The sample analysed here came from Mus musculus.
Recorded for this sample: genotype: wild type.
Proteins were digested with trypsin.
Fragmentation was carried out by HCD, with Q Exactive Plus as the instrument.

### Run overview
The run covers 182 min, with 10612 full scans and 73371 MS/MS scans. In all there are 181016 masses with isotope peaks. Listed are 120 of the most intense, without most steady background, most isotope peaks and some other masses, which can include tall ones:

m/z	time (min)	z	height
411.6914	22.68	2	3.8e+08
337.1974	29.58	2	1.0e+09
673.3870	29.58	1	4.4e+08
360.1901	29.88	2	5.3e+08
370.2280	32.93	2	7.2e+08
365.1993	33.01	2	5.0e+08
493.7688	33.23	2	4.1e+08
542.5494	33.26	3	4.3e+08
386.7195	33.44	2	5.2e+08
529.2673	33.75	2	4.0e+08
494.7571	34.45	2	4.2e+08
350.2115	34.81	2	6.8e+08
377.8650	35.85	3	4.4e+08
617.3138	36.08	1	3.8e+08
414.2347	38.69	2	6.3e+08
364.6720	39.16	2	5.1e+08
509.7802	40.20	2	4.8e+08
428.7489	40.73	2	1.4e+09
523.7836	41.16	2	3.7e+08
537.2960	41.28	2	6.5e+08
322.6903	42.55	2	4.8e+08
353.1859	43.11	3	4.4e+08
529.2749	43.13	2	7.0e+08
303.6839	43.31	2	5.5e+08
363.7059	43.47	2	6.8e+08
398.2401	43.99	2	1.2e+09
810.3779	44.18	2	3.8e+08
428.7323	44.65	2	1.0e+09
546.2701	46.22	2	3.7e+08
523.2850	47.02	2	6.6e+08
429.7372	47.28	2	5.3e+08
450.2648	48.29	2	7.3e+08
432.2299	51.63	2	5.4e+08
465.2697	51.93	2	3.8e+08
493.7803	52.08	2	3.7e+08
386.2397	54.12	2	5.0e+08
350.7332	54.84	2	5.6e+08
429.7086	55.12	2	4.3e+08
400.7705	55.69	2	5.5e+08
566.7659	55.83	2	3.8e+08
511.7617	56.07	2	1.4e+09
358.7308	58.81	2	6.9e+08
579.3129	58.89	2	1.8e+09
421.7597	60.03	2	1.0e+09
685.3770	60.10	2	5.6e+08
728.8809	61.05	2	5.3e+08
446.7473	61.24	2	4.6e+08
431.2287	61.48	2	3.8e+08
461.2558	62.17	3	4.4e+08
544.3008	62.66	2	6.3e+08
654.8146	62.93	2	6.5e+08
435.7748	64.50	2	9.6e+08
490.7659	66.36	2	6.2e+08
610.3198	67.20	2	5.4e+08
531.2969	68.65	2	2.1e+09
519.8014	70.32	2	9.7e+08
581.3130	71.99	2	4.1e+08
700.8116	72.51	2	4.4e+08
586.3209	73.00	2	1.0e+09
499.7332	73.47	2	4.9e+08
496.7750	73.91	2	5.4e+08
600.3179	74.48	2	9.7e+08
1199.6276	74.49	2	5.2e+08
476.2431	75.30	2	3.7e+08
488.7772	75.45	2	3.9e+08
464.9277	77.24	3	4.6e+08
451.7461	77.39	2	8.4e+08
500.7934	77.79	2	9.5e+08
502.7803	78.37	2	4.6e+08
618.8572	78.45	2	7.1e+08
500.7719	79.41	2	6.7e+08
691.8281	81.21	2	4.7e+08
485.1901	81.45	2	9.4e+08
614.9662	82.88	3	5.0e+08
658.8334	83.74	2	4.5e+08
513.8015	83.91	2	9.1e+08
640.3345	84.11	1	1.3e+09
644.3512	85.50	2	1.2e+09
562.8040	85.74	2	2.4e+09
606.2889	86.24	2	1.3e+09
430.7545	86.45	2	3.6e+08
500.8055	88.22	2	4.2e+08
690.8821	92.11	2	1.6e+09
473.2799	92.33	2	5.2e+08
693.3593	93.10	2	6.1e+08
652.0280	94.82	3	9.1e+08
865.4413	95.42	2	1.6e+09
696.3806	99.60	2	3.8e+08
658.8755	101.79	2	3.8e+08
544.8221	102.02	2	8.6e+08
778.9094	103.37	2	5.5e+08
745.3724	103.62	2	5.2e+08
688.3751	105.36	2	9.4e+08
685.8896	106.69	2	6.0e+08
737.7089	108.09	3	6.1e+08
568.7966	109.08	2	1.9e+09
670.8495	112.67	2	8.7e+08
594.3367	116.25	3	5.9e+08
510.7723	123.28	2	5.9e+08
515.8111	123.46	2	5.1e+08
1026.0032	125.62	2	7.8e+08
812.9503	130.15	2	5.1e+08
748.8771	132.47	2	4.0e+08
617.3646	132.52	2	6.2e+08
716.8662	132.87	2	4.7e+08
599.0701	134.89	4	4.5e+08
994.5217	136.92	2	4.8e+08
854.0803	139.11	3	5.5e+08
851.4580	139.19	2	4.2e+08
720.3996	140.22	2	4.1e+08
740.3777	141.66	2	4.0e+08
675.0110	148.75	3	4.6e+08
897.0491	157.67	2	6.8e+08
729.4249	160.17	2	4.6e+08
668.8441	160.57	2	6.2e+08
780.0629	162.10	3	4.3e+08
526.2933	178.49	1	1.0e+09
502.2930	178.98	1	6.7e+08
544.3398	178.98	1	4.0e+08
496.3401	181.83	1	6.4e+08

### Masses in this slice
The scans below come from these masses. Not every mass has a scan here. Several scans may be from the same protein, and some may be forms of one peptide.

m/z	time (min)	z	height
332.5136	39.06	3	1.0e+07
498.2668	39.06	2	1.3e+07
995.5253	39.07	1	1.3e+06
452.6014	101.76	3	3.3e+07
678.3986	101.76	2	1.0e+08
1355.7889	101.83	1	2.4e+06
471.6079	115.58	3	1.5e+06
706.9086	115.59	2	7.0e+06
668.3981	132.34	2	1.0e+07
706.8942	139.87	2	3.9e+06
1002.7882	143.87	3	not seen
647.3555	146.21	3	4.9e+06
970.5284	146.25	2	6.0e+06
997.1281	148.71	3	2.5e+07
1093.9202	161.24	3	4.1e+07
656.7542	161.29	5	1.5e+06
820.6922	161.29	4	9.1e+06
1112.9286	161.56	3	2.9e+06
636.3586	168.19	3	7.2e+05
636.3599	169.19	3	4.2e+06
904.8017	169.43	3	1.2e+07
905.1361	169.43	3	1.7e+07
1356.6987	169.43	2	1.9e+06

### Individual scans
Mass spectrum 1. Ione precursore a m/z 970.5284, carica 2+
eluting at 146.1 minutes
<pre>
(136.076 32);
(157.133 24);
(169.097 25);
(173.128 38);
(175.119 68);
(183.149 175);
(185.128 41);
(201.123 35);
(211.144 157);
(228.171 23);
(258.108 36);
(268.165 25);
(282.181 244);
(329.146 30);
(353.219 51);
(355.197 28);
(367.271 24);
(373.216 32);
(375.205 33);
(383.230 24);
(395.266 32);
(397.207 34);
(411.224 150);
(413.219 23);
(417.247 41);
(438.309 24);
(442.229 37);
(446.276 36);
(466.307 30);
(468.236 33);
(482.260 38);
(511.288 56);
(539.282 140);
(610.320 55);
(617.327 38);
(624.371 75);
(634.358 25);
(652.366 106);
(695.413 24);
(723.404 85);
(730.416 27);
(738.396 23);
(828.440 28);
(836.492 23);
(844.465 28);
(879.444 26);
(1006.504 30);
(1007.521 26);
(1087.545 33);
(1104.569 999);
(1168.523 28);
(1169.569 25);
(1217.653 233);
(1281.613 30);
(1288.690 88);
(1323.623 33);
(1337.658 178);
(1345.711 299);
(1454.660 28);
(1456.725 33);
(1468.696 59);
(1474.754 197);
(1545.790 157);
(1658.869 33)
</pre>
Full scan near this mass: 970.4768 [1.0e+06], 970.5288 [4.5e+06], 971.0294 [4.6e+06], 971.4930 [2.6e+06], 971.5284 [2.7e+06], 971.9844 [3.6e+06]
Peptide: IAPLAEGALPYNLAELQ(deam)R (almost certain)
Protein: Electrogenic aspartate/glutamate antiporter SLC25A12, mitochondrial (Slc25a12, Q8BH59)
Peak labels: 136.076 immonium Y, 157.133 a2, 169.097 internal AP, 175.119 y1, 183.149 internal PL-CO, 185.128 b2, 211.144 internal PL, 258.108 internal AEG, 282.181 b3, 329.146 internal AEGA, 353.219 internal APLA, 367.271 a4, 395.266 b4, 411.224 internal PLAE, 417.247 y3, 438.309 a5, 466.307 b5, 539.282 internal PLAEGA, 617.327 y5, 624.371 a7, 634.358 b7-H2O, 652.366 b7, 695.413 a8, 723.404 b8, 730.416 y6, 836.492 b9, 1007.521 y8, 1087.545 y9-NH3, 1104.569 y9, 1217.653 y10, 1288.690 y11, 1345.711 y12, 1474.754 y13, 1545.790 y14, 1658.869 y15

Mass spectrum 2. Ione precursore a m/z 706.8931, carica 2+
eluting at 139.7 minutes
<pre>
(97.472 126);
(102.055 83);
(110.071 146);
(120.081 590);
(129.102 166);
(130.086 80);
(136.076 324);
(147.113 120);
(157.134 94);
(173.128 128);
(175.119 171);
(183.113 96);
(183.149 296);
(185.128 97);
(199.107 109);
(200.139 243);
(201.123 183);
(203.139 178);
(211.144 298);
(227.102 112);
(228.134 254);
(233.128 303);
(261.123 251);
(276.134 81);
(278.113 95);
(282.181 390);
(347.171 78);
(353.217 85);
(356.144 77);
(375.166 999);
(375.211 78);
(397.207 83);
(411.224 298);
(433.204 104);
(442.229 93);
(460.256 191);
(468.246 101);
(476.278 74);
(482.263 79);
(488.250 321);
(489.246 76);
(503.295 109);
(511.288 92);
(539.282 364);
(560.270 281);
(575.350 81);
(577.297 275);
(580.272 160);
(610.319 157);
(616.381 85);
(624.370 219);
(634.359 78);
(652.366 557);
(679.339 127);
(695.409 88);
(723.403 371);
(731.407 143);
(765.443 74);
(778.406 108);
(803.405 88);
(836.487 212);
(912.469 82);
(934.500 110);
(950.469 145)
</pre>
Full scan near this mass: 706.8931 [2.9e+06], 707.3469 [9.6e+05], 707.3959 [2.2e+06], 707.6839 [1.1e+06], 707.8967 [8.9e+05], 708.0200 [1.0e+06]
Compared with scan 1, the neutral mass is about 527.27 Da lighter. Shared peaks include scan 1's b2, b3, b7, b8 and b9. Moved by the same mass: scan 1's y6 to 203.139 (y2 here), y9 to 577.297 (y5 here).
Peptide: IAPLAEGALPYNLA (more likely than not)
Protein: Electrogenic aspartate/glutamate antiporter SLC25A12, mitochondrial (Slc25a12, Q8BH59), if the peptide is right
Peak labels: 102.055 immonium E, 136.076 immonium Y, 157.134 a2, 185.128 b2, 203.139 y2, 282.181 b3, 353.217 internal APLA, 375.166 internal PYN, 411.224 internal PLAE, 468.246 internal PLAEG, 488.250 internal LPYN, 539.282 internal PLAEGA, 560.270 y5-NH3, 577.297 y5, 624.370 a7, 634.359 b7-H2O, 652.366 b7, 695.409 a8, 723.403 b8, 836.487 b9

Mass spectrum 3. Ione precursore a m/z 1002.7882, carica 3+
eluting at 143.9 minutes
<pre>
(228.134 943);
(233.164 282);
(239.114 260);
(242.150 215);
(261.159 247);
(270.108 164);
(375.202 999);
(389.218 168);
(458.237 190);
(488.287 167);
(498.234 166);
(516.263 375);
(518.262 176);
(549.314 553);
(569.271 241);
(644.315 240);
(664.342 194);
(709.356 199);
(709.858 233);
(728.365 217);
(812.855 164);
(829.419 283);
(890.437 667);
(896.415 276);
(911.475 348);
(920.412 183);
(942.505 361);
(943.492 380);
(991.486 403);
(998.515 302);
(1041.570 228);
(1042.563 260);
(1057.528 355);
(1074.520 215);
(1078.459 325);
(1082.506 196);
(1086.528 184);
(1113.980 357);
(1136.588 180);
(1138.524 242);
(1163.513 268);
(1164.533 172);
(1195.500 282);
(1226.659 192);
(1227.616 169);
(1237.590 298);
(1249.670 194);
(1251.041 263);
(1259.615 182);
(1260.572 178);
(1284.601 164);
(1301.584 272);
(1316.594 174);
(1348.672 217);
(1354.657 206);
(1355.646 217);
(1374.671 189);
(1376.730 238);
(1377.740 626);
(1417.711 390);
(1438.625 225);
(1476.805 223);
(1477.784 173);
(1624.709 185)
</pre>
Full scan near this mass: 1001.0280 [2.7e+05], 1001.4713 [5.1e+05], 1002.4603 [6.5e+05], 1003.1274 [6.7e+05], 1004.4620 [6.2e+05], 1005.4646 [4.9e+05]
Peptide: NIFLQ(deam)YASTEVDGEHYM(ox)TPEDFVQR (about even); or NIFLQYASTEVDGEHYM(ox)TPEDFVQR selected as M+1 (about even)
The extra dalton could be deamidation or an isotope peak.
Protein: Electrogenic aspartate/glutamate antiporter SLC25A12, mitochondrial (Slc25a12, Q8BH59)
Peak labels, taking the likeliest candidate: 228.134 b2, 375.202 b3, 488.287 b4, 549.314 y4, 664.342 y5, 812.855 y13++, 890.437 y7, 991.486 y8, 1074.520 y9-CH4SO, 1078.459 y18++, 1113.980 y19++, 1138.524 y9, 1163.513 y20-CH4SO++, 1195.500 y20++, 1237.590 y10-CH4SO, 1251.041 y21-H2O++, 1301.584 y10, 1316.594 y22++, 1438.625 y11, 1624.709 y13

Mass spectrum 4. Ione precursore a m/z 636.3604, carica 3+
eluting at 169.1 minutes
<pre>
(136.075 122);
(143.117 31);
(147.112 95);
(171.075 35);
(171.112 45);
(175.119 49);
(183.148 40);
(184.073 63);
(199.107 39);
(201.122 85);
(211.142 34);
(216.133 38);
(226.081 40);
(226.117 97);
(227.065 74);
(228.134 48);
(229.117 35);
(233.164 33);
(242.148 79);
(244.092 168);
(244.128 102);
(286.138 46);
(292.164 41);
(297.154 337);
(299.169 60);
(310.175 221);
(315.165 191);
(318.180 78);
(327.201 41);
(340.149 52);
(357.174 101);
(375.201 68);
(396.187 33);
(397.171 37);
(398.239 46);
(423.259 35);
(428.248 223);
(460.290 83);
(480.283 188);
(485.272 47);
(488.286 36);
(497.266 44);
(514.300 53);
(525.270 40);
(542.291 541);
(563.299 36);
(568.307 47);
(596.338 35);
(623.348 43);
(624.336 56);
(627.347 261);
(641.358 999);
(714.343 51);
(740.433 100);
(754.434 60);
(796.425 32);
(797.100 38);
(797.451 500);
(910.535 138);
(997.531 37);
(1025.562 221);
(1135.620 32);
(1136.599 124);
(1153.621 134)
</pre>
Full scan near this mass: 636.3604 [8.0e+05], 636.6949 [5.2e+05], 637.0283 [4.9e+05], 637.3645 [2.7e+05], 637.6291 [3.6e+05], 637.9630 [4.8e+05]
Peptide: (cam)-VSALNVLQDLGLFGLYK (more likely than not)
Protein: Electrogenic aspartate/glutamate antiporter SLC25A12, mitochondrial (Slc25a12, Q8BH59), if the peptide is right
Peak labels: 136.075 immonium Y, 143.117 internal LG-CO, 147.112 y1, 171.112 internal LG, 201.122 internal DL-CO, 216.133 a2, 226.117 b2-H2O, 228.134 internal LN, 229.117 internal DL, 242.148 internal LQ, 244.092 internal QD, 244.128 b2, 286.138 internal DLG, 292.164 y2-H2O, 297.154 b3-H2O, 299.169 internal ALN, 310.175 y2, 315.165 b3, 318.180 internal GLF, 327.201 internal LNV, 357.174 internal LQD, 375.201 internal GLFG, 398.239 internal ALNV, 423.259 y3, 428.248 b4, 480.283 y4, 525.270 b5-NH3, 542.291 b5, 568.307 y10-H2O++, 623.348 b6-H2O, 624.336 b6-NH3, 627.347 y5, 641.358 b6, 740.433 y6, 797.451 y7, 910.535 y8, 997.531 b9, 1025.562 y9, 1135.620 y10-H2O, 1136.599 y10-NH3, 1153.621 y10

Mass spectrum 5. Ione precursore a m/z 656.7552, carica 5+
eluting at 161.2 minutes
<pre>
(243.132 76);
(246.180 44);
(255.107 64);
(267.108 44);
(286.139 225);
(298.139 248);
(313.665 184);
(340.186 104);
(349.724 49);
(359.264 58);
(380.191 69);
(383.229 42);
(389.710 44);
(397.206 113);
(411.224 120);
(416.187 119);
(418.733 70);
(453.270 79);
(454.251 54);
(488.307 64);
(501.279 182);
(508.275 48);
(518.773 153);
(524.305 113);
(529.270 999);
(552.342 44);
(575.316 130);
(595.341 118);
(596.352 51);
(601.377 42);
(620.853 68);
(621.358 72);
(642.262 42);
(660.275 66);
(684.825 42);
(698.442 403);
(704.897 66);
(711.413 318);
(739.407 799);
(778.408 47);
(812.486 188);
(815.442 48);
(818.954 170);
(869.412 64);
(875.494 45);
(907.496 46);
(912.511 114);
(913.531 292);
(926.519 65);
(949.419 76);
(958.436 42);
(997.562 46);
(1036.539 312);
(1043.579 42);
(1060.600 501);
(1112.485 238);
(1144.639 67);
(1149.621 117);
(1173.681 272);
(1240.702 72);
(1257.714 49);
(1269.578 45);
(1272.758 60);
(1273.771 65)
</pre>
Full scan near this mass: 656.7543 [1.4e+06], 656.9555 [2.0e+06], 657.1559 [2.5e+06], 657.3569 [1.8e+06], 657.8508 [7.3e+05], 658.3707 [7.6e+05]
Peptide: RDGSIPLPAEILAGGC(cam)AGGSQVIFTNPLEIVK (almost certain)
Protein: Electrogenic aspartate/glutamate antiporter SLC25A12, mitochondrial (Slc25a12, Q8BH59)
Peak labels: 243.132 internal EI, 246.180 y2, 255.107 b2-NH3, 298.139 internal PAE, 313.665 b6++, 340.186 internal PLE, 349.724 y6++, 359.264 y3, 411.224 internal LPAE, 416.187 b4, 418.733 b8++, 453.270 internal PLEI, 454.251 b9++, 488.307 y4, 501.279 a5, 508.275 internal PLPAE, 518.773 b10++, 524.305 internal PAEIL, 529.270 b5, 575.316 b11++, 595.341 internal PAEILA, 621.358 internal PLPAEI, 698.442 y6, 711.413 a7, 739.407 b7, 812.486 y7, 907.496 b9, 913.531 y8, 1036.539 b10, 1043.579 y9-NH3, 1060.600 y9, 1149.621 b11, 1173.681 y10, 1272.758 y11, 1273.771 y11 M+1

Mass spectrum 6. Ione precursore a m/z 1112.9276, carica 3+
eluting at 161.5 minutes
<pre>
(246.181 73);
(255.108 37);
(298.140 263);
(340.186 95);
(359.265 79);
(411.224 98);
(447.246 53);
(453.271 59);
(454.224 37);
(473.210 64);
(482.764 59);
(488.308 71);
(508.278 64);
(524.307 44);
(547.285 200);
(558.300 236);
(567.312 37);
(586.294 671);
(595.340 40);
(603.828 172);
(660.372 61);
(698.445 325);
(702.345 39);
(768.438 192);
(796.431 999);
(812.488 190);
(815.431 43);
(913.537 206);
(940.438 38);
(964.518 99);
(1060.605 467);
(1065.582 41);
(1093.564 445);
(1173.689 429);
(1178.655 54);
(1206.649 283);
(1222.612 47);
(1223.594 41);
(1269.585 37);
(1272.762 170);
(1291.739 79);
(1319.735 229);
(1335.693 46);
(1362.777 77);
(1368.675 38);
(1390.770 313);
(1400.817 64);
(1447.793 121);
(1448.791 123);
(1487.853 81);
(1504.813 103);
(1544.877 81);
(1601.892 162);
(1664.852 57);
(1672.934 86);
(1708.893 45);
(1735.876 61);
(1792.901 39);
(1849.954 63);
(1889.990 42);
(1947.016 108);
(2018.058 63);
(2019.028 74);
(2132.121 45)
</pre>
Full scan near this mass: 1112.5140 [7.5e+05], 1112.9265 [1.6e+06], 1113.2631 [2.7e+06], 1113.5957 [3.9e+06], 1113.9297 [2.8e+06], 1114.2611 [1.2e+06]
Peptide: (cam)-RDGSIPLPAEILAGGC(cam)AGGSQVIFTNPLEIVK (less likely); or RD(cam)GSIPLPAEILAGGC(cam)AGGSQVIFTNPLEIVK (less likely)
The site of the modification is ambiguous.
Protein: Electrogenic aspartate/glutamate antiporter SLC25A12, mitochondrial (Slc25a12, Q8BH59), if the peptide is right
Peak labels, taking the likeliest candidate: 246.181 y2, 298.140 internal PAE, 340.186 internal PLE, 359.265 y3, 411.224 internal LPAE, 447.246 b8++, 453.271 internal PLEI, 473.210 b4, 482.764 b9++, 488.308 y4, 508.278 internal PLPAE, 524.307 internal PAEIL, 547.285 b10++, 558.300 a5, 586.294 b5, 603.828 b11++, 660.372 b12++, 698.445 y6, 768.438 a7, 796.431 b7, 812.488 y7, 913.537 y8, 964.518 b9, 1060.605 y9, 1093.564 b10, 1173.689 y10, 1178.655 a11, 1206.649 b11, 1272.762 y11, 1291.739 a12, 1319.735 b12, 1362.777 a13, 1390.770 b13, 1400.817 y12, 1447.793 b14, 1448.791 b14 M+1, 1487.853 y13, 1504.813 b15, 1544.877 y14, 1601.892 y15, 1664.852 b16, 1672.934 y16, 1735.876 b17, 1792.901 b18, 1889.990 y18, 1947.016 y19

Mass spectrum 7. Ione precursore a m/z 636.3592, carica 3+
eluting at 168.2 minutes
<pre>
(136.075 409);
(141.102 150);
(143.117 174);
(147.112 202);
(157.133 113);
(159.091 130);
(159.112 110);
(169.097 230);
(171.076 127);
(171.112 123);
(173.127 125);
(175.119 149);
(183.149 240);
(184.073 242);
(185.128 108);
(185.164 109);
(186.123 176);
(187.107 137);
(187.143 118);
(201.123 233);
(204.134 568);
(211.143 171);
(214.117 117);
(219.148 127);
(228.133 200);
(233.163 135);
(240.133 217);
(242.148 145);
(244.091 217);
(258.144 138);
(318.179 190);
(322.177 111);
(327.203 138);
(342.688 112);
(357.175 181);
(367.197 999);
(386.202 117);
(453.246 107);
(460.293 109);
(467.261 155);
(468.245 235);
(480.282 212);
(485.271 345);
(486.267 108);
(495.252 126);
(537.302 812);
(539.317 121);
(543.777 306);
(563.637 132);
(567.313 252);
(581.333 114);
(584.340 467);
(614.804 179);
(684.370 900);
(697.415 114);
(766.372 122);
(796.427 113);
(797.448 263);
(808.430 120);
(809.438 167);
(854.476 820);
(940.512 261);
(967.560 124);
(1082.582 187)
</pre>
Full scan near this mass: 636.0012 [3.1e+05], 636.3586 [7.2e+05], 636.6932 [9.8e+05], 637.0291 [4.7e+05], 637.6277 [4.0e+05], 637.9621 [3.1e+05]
Peptide: none found

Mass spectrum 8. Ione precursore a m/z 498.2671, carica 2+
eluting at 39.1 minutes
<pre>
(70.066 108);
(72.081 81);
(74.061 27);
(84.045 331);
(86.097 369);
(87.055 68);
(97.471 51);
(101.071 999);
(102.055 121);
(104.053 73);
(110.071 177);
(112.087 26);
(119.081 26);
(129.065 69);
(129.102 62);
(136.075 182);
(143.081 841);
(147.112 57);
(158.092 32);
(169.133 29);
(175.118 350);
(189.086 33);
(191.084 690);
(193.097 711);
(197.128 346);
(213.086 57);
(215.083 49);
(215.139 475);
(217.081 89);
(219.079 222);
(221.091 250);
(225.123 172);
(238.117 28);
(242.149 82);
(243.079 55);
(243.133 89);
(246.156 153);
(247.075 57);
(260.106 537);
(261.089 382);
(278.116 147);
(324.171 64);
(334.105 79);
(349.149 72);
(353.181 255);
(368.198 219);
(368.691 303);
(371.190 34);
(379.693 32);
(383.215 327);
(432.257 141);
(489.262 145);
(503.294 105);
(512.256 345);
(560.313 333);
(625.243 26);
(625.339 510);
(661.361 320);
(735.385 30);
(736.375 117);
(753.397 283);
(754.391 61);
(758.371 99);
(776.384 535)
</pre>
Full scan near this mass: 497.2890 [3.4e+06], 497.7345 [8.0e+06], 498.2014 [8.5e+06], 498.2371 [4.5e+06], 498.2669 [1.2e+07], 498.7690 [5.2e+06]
Peptide: ELQLEHAR (almost certain)
Protein: Electrogenic aspartate/glutamate antiporter SLC25A12, mitochondrial (Slc25a12, Q8BH59)
Peak labels: 84.045 immonium E-H2O, 86.097 immonium L/I, 101.071 immonium Q, 102.055 a1, 110.071 immonium H, 112.087 immonium R-NH3, 158.092 y1-NH3, 175.118 y1, 215.139 a2, 225.123 b2-H2O, 243.133 b2, 246.156 y2, 353.181 b3-H2O, 368.198 y6-H2O++, 368.691 y6-NH3++, 371.190 b3, 383.215 y3, 489.262 p-H2O++, 512.256 y4, 625.339 y5, 735.385 y6-H2O, 736.375 y6-NH3, 753.397 y6

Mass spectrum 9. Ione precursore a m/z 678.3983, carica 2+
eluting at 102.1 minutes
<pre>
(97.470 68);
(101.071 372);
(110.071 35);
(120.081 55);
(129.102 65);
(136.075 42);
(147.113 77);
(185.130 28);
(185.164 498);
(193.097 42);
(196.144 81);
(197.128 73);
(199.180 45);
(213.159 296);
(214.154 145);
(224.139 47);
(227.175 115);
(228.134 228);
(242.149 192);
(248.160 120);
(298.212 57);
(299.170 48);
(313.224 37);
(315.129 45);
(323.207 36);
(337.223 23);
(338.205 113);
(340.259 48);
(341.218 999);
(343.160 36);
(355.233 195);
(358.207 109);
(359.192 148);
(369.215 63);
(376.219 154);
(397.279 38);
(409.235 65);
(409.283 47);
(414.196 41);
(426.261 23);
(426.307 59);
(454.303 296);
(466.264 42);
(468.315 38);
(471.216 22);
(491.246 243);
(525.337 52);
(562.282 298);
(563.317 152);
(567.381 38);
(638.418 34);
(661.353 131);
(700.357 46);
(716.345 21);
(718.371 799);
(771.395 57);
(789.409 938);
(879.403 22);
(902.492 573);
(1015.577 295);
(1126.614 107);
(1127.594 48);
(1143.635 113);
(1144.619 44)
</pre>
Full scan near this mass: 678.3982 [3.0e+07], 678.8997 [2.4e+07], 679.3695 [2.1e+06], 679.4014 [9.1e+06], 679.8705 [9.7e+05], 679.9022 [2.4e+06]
Peptide: IVQLLAGVADQTK (almost certain)
Protein: Electrogenic aspartate/glutamate antiporter SLC25A12, mitochondrial (Slc25a12, Q8BH59)
Peak labels: 101.071 immonium Q, 129.102 y1-H2O, 147.113 y1, 185.130 internal LA, 185.164 a2, 199.180 internal LL-CO, 213.159 b2, 214.154 internal QL-CO, 227.175 internal LL, 228.134 internal VQ, 242.149 internal QL, 248.160 y2, 298.212 internal LLA, 299.170 internal AGVA, 313.224 a3, 315.129 internal ADQ, 323.207 b3-H2O, 341.218 b3, 343.160 internal GVAD, 355.233 internal QLL, 358.207 y3-H2O, 359.192 y3-NH3, 376.219 y3, 414.196 internal VADQ, 426.307 a4, 454.303 b4, 491.246 y4, 562.282 y5, 563.317 y11-H2O++, 567.381 b5, 638.418 b6, 661.353 y6, 700.357 y7-H2O, 718.371 y7, 771.395 y8-H2O, 789.409 y8, 902.492 y9, 1015.577 y10, 1126.614 y11-NH3, 1143.635 y11

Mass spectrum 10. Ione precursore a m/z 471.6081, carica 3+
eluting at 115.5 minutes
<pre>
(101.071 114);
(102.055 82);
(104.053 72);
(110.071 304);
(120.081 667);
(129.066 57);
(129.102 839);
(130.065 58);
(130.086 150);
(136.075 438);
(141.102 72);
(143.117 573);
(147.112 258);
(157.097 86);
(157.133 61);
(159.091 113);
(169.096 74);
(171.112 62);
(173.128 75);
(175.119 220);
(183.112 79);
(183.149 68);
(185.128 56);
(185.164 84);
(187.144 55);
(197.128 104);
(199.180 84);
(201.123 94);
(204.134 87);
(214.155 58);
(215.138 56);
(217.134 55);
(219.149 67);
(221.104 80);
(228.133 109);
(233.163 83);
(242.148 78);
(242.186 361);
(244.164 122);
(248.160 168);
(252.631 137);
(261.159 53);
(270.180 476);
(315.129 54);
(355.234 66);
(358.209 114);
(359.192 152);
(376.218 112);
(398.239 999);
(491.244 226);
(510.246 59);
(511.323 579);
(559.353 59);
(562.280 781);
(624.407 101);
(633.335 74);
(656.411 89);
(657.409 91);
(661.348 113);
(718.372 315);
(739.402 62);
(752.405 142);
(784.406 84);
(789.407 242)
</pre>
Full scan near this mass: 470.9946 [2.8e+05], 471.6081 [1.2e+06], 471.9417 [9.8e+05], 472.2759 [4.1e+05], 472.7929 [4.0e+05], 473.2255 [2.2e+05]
Relative to scan 9, this peptide measures about 57.02 Da heavier. Recurring here: that scan's y1, y2, y3, y4, y5, y6, y7 and y8. Moved by the same mass: that scan's b2 to 270.180, b3 to 398.239, b4 to 511.323, b5 to 624.407.
Peptide: (cam)-IVQLLAGVADQTK (highly likely)
Protein: Electrogenic aspartate/glutamate antiporter SLC25A12, mitochondrial (Slc25a12, Q8BH59)
Peak labels: 101.071 immonium Q, 129.066 internal AG, 129.102 y1-H2O, 130.086 y1-NH3, 143.117 a1, 147.112 y1, 157.097 internal GV, 157.133 internal LA-CO, 171.112 b1, 185.128 internal LA, 214.155 internal QL-CO, 228.133 internal VQ, 242.148 internal QL, 242.186 a2, 248.160 y2, 270.180 b2, 315.129 internal ADQ, 355.234 internal QLL, 358.209 y3-H2O, 359.192 y3-NH3, 376.218 y3, 398.239 b3, 491.244 y4, 511.323 b4, 562.280 y5, 624.407 b5, 661.348 y6, 718.372 y7, 789.407 y8

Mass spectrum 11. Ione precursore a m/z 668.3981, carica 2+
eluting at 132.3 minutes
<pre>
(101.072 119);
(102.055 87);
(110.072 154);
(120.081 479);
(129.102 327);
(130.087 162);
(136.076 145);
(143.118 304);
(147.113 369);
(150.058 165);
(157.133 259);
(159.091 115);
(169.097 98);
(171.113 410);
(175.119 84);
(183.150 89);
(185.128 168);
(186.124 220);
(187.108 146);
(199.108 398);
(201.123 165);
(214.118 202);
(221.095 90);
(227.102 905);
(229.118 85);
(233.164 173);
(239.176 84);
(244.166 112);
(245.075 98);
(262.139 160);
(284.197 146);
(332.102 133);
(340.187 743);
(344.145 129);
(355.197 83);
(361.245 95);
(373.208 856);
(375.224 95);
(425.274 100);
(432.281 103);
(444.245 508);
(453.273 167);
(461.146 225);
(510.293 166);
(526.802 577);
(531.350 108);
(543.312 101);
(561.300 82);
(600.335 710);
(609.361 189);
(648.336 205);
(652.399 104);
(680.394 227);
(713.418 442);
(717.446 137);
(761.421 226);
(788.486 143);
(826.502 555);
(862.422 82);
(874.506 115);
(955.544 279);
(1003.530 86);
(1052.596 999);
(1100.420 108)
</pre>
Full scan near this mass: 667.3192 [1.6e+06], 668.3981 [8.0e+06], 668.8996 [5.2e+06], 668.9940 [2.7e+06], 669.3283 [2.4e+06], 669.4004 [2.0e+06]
Peptide: GLIPQ(deam)LIGVAPEK (more likely than not); or GLLPQ(deam)LLGVAPEK (less likely)
Mass alone cannot separate the I and L versions.
Protein: Electrogenic aspartate/glutamate antiporter SLC25A12, mitochondrial (Slc25a12, Q8BH59) (or a close relative)
Peak labels, taking the likeliest candidate: 102.055 immonium E, 129.102 y1-H2O, 130.087 y1-NH3, 143.118 a2, 147.113 y1, 169.097 internal AP, 171.113 b2, 199.108 internal PQ(deam)-CO, 227.102 internal PQ(deam), 284.197 b3, 340.187 internal IPQ(deam), 355.197 y3-H2O, 373.208 y3, 444.245 y4, 453.273 internal LIPQ(deam), 510.293 b5, 526.802 y10++, 543.312 y5, 600.335 y6, 609.361 internal PQ(deam)LIGV, 713.418 y7, 826.502 y8, 955.544 y9, 1052.596 y10

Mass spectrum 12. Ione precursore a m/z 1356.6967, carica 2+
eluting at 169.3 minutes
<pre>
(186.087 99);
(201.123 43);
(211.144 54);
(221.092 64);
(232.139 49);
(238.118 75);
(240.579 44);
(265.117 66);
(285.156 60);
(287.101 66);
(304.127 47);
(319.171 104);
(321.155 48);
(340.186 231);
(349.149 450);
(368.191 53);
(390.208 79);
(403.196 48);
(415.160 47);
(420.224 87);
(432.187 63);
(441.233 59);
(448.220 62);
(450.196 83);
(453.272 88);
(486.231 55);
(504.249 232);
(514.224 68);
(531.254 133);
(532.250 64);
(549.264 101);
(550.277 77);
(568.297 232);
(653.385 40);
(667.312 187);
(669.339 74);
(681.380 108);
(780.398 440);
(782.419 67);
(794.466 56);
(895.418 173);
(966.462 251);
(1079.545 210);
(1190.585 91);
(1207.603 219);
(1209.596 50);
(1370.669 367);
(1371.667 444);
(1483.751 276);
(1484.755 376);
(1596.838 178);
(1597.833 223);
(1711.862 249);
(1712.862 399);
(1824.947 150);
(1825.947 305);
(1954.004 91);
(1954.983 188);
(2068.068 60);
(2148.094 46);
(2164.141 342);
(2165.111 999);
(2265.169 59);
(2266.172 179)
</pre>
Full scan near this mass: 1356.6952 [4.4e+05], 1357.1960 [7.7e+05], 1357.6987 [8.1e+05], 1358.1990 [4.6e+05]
Peptide: YGQVTPLEIDILYQLADLYNASGR (almost certain)
Protein: Electrogenic aspartate/glutamate antiporter SLC25A12, mitochondrial (Slc25a12, Q8BH59)
Peak labels: 186.087 internal GQ, 201.123 internal VT, 211.144 internal PL, 221.092 b2, 232.139 y2, 285.156 internal GQV, 319.171 y3, 321.155 a3, 340.186 internal PLE, 349.149 b3, 390.208 y4, 420.224 a4, 441.233 internal TPLE, 448.220 b4, 453.272 internal PLEI, 504.249 y5, 531.254 b5-H2O, 549.264 b5, 568.297 internal PLEID, 667.312 y6, 681.380 internal PLEIDI, 780.398 y7, 895.418 y8, 966.462 y9, 1079.545 y10, 1190.585 y11-NH3, 1207.603 y11, 1370.669 y12, 1371.667 y12 M+1, 1483.751 y13, 1484.755 y13 M+1, 1596.838 y14, 1597.833 y14 M+1, 1711.862 y15, 1712.862 y15 M+1, 1824.947 y16, 1825.947 y16 M+1, 1954.004 y17, 2164.141 y19, 2265.169 y20

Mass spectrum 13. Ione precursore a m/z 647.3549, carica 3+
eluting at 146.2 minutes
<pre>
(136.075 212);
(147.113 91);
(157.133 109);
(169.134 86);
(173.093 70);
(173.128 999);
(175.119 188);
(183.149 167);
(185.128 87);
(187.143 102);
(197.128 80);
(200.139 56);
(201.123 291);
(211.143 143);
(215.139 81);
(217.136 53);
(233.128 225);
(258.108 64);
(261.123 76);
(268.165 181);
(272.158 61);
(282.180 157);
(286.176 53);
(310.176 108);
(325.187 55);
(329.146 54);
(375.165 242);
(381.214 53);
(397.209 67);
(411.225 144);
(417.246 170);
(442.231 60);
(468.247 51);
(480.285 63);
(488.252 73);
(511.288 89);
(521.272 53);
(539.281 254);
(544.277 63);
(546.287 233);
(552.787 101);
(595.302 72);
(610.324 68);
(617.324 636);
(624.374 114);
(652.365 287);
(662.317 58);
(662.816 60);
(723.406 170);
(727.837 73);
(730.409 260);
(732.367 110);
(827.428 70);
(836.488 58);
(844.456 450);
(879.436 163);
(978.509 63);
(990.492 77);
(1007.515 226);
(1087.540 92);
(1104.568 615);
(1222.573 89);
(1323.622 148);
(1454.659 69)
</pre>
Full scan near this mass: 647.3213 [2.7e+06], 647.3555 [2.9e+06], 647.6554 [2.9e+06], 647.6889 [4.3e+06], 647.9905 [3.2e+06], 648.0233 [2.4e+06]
Same neutral mass as scan 1, in a different charge state and at about the same time. The peaks in common include that scan's b8, b9, y1, y3, y5, y6, y8 and y9.
Peptide: IAPLAEGALPYNLAELQ(deam)R (almost certain)
Protein: Electrogenic aspartate/glutamate antiporter SLC25A12, mitochondrial (Slc25a12, Q8BH59)
Peak labels: 136.075 immonium Y, 157.133 a2, 175.119 y1, 183.149 internal PL-CO, 185.128 b2, 211.143 internal PL, 233.128 internal PY-CO, 258.108 internal AEG, 261.123 internal PY, 282.180 b3, 329.146 internal AEGA, 375.165 internal PYN, 411.225 internal PLAE, 417.246 y3, 468.247 internal PLAEG, 488.252 internal LPYN, 539.281 internal PLAEGA, 544.277 y9-NH3++, 546.287 y4, 552.787 y9++, 617.324 y5, 624.374 a7, 652.365 b7, 723.406 b8, 730.409 y6, 827.428 y7-NH3, 836.488 b9, 844.456 y7, 990.492 y8-NH3, 1007.515 y8, 1087.540 y9-NH3, 1104.568 y9

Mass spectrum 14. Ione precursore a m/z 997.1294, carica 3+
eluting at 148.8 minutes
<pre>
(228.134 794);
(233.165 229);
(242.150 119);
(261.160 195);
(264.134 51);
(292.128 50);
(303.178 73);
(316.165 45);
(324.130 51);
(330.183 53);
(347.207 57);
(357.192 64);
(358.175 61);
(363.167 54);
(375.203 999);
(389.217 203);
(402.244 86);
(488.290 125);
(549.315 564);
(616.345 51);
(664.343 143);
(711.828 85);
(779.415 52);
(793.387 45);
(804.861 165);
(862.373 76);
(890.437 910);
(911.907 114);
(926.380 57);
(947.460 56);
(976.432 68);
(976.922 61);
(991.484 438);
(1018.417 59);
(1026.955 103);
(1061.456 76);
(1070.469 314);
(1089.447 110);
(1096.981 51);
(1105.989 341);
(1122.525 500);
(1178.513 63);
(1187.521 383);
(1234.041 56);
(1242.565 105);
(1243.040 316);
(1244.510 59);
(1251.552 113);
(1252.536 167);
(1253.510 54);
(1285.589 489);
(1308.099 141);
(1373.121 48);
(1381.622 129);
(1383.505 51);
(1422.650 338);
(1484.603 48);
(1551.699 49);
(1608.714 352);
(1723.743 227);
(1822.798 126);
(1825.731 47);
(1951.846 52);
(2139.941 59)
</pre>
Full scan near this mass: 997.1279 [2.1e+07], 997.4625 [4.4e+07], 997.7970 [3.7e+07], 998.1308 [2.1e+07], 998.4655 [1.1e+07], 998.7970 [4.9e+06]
Peptide: NIFLQYASTEVDGEHYMTPEDFVQR (almost certain)
Protein: Electrogenic aspartate/glutamate antiporter SLC25A12, mitochondrial (Slc25a12, Q8BH59)
Peak labels: 228.134 b2, 233.165 internal IF-CO, 242.150 internal LQ, 261.160 internal IF, 264.134 internal QY-CO, 292.128 internal QY, 303.178 y2, 324.130 internal GEH, 347.207 a3, 357.192 b3-H2O, 358.175 b3-NH3, 363.167 internal QYA, 375.203 b3, 389.217 internal FLQ, 402.244 y3, 488.290 b4, 549.315 y4, 616.345 b5, 664.343 y5, 711.828 y11++, 779.415 b6, 793.387 y6, 804.861 y13++, 862.373 y14++, 890.437 y7, 911.907 y15++, 976.432 y16++, 991.484 y8, 1026.955 y17++, 1061.456 y18-H2O++, 1070.469 y18++, 1096.981 y19-H2O++, 1105.989 y19++, 1122.525 y9, 1178.513 y20-H2O++, 1187.521 y20++, 1243.040 y21-NH3++, 1251.552 y21++, 1285.589 y10, 1308.099 y22++, 1373.121 y23-NH3++, 1381.622 y23++, 1422.650 y11, 1551.699 y12, 1608.714 y13, 1723.743 y14, 1822.798 y15, 1951.846 y16, 2139.941 y18

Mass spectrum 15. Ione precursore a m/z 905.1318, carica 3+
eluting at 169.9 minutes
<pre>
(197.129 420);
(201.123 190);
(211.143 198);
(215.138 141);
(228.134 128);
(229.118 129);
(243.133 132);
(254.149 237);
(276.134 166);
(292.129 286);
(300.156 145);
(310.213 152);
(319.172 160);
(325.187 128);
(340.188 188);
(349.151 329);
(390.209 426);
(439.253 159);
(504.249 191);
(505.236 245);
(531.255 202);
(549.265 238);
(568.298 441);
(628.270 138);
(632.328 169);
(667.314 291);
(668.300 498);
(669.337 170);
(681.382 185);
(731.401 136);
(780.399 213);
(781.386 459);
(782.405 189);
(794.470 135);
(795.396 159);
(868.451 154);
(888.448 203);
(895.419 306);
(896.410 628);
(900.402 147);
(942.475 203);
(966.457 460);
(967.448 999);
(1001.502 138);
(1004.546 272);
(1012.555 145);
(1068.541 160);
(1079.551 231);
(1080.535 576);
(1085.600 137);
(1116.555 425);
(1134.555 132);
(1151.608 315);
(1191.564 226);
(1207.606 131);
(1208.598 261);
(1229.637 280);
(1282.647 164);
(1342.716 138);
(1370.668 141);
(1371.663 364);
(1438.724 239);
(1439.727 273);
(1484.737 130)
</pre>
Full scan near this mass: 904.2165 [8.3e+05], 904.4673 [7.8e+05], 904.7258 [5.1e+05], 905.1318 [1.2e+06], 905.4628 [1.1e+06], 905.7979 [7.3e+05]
Compared with scan 12, this peptide measures about 0.99 Da heavier. Recurring here: that scan's b3, b5, y3 and y4. Moved by the same mass: that scan's y5 to 505.236, y6 to 668.300, y7 to 781.386, y8 to 896.410, y9 to 967.448.
Peptide: YGQVTPLEIDILYQLADLYN(deam)ASGR (almost certain)
Protein: Electrogenic aspartate/glutamate antiporter SLC25A12, mitochondrial (Slc25a12, Q8BH59)
Peak labels: 201.123 internal VT, 211.143 internal PL, 215.138 internal LE-CO, 228.134 internal QV, 229.118 internal ID, 243.133 internal LE, 292.129 internal YQ, 300.156 internal LAD, 319.172 y3, 340.188 internal PLE, 349.151 b3, 390.209 y4, 505.236 y5, 531.255 b5-H2O, 549.265 b5, 568.298 internal PLEID, 668.300 y6, 681.382 internal PLEIDI, 781.386 y7, 888.448 b8, 896.410 y8, 967.448 y9, 1080.535 y10, 1116.555 b10, 1191.564 y11-NH3, 1208.598 y11, 1229.637 b11, 1342.716 b12, 1371.663 y12, 1484.737 y13

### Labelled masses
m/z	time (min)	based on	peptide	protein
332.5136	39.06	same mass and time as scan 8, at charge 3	ELQLEHAR	Slc25a12
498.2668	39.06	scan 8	ELQLEHAR	Slc25a12
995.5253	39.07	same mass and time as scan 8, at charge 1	ELQLEHAR	Slc25a12
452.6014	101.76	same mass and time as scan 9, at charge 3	IVQLLAGVADQTK	Slc25a12
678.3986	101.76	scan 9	IVQLLAGVADQTK	Slc25a12
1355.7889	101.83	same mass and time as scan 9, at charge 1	IVQLLAGVADQTK	Slc25a12
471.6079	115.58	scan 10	(cam)-IVQLLAGVADQTK	Slc25a12
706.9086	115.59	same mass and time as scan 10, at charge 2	(cam)-IVQLLAGVADQTK	Slc25a12
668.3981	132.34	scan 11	GLIPQ(deam)LIGVAPEK (I or L uncertain)	Slc25a12 (or a close relative)
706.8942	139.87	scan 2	IAPLAEGALPYNLA (uncertain)	Slc25a12, if the peptide is right
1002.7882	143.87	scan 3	NIFLQ(deam)YASTEVDGEHYM(ox)TPEDFVQR (uncertain)	Slc25a12
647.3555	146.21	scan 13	IAPLAEGALPYNLAELQ(deam)R	Slc25a12
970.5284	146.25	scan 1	IAPLAEGALPYNLAELQ(deam)R	Slc25a12
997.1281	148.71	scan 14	NIFLQYASTEVDGEHYMTPEDFVQR	Slc25a12
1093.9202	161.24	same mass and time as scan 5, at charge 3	RDGSIPLPAEILAGGC(cam)AGGSQVIFTNPLEIVK	Slc25a12
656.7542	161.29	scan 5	RDGSIPLPAEILAGGC(cam)AGGSQVIFTNPLEIVK	Slc25a12
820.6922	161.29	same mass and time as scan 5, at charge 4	RDGSIPLPAEILAGGC(cam)AGGSQVIFTNPLEIVK	Slc25a12
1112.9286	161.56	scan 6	(cam)-RDGSIPLPAEILAGGC(cam)AGGSQVIFTNPLEIVK (only a guess)	Slc25a12, if the peptide is right
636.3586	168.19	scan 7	unknown	-
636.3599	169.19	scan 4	(cam)-VSALNVLQDLGLFGLYK (uncertain)	Slc25a12, if the peptide is right
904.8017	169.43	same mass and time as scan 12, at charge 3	YGQVTPLEIDILYQLADLYNASGR	Slc25a12
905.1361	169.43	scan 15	YGQVTPLEIDILYQLADLYN(deam)ASGR	Slc25a12
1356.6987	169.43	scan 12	YGQVTPLEIDILYQLADLYNASGR	Slc25a12

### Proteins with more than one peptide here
- Scans 1, 3, 5, 8, 9, 10, 11, 12, 13, 14 and 15: 7 peptides of Electrogenic aspartate/glutamate antiporter SLC25A12, mitochondrial (Slc25a12, Q8BH59). These scans cover residues 18-42, 56-68, 156-163, 260-283, 292-309, 391-403 and 420-451 of its 677 residues. 1 of the peptides could also come from a close relative. Scans 2, 4 and 6 may belong here too.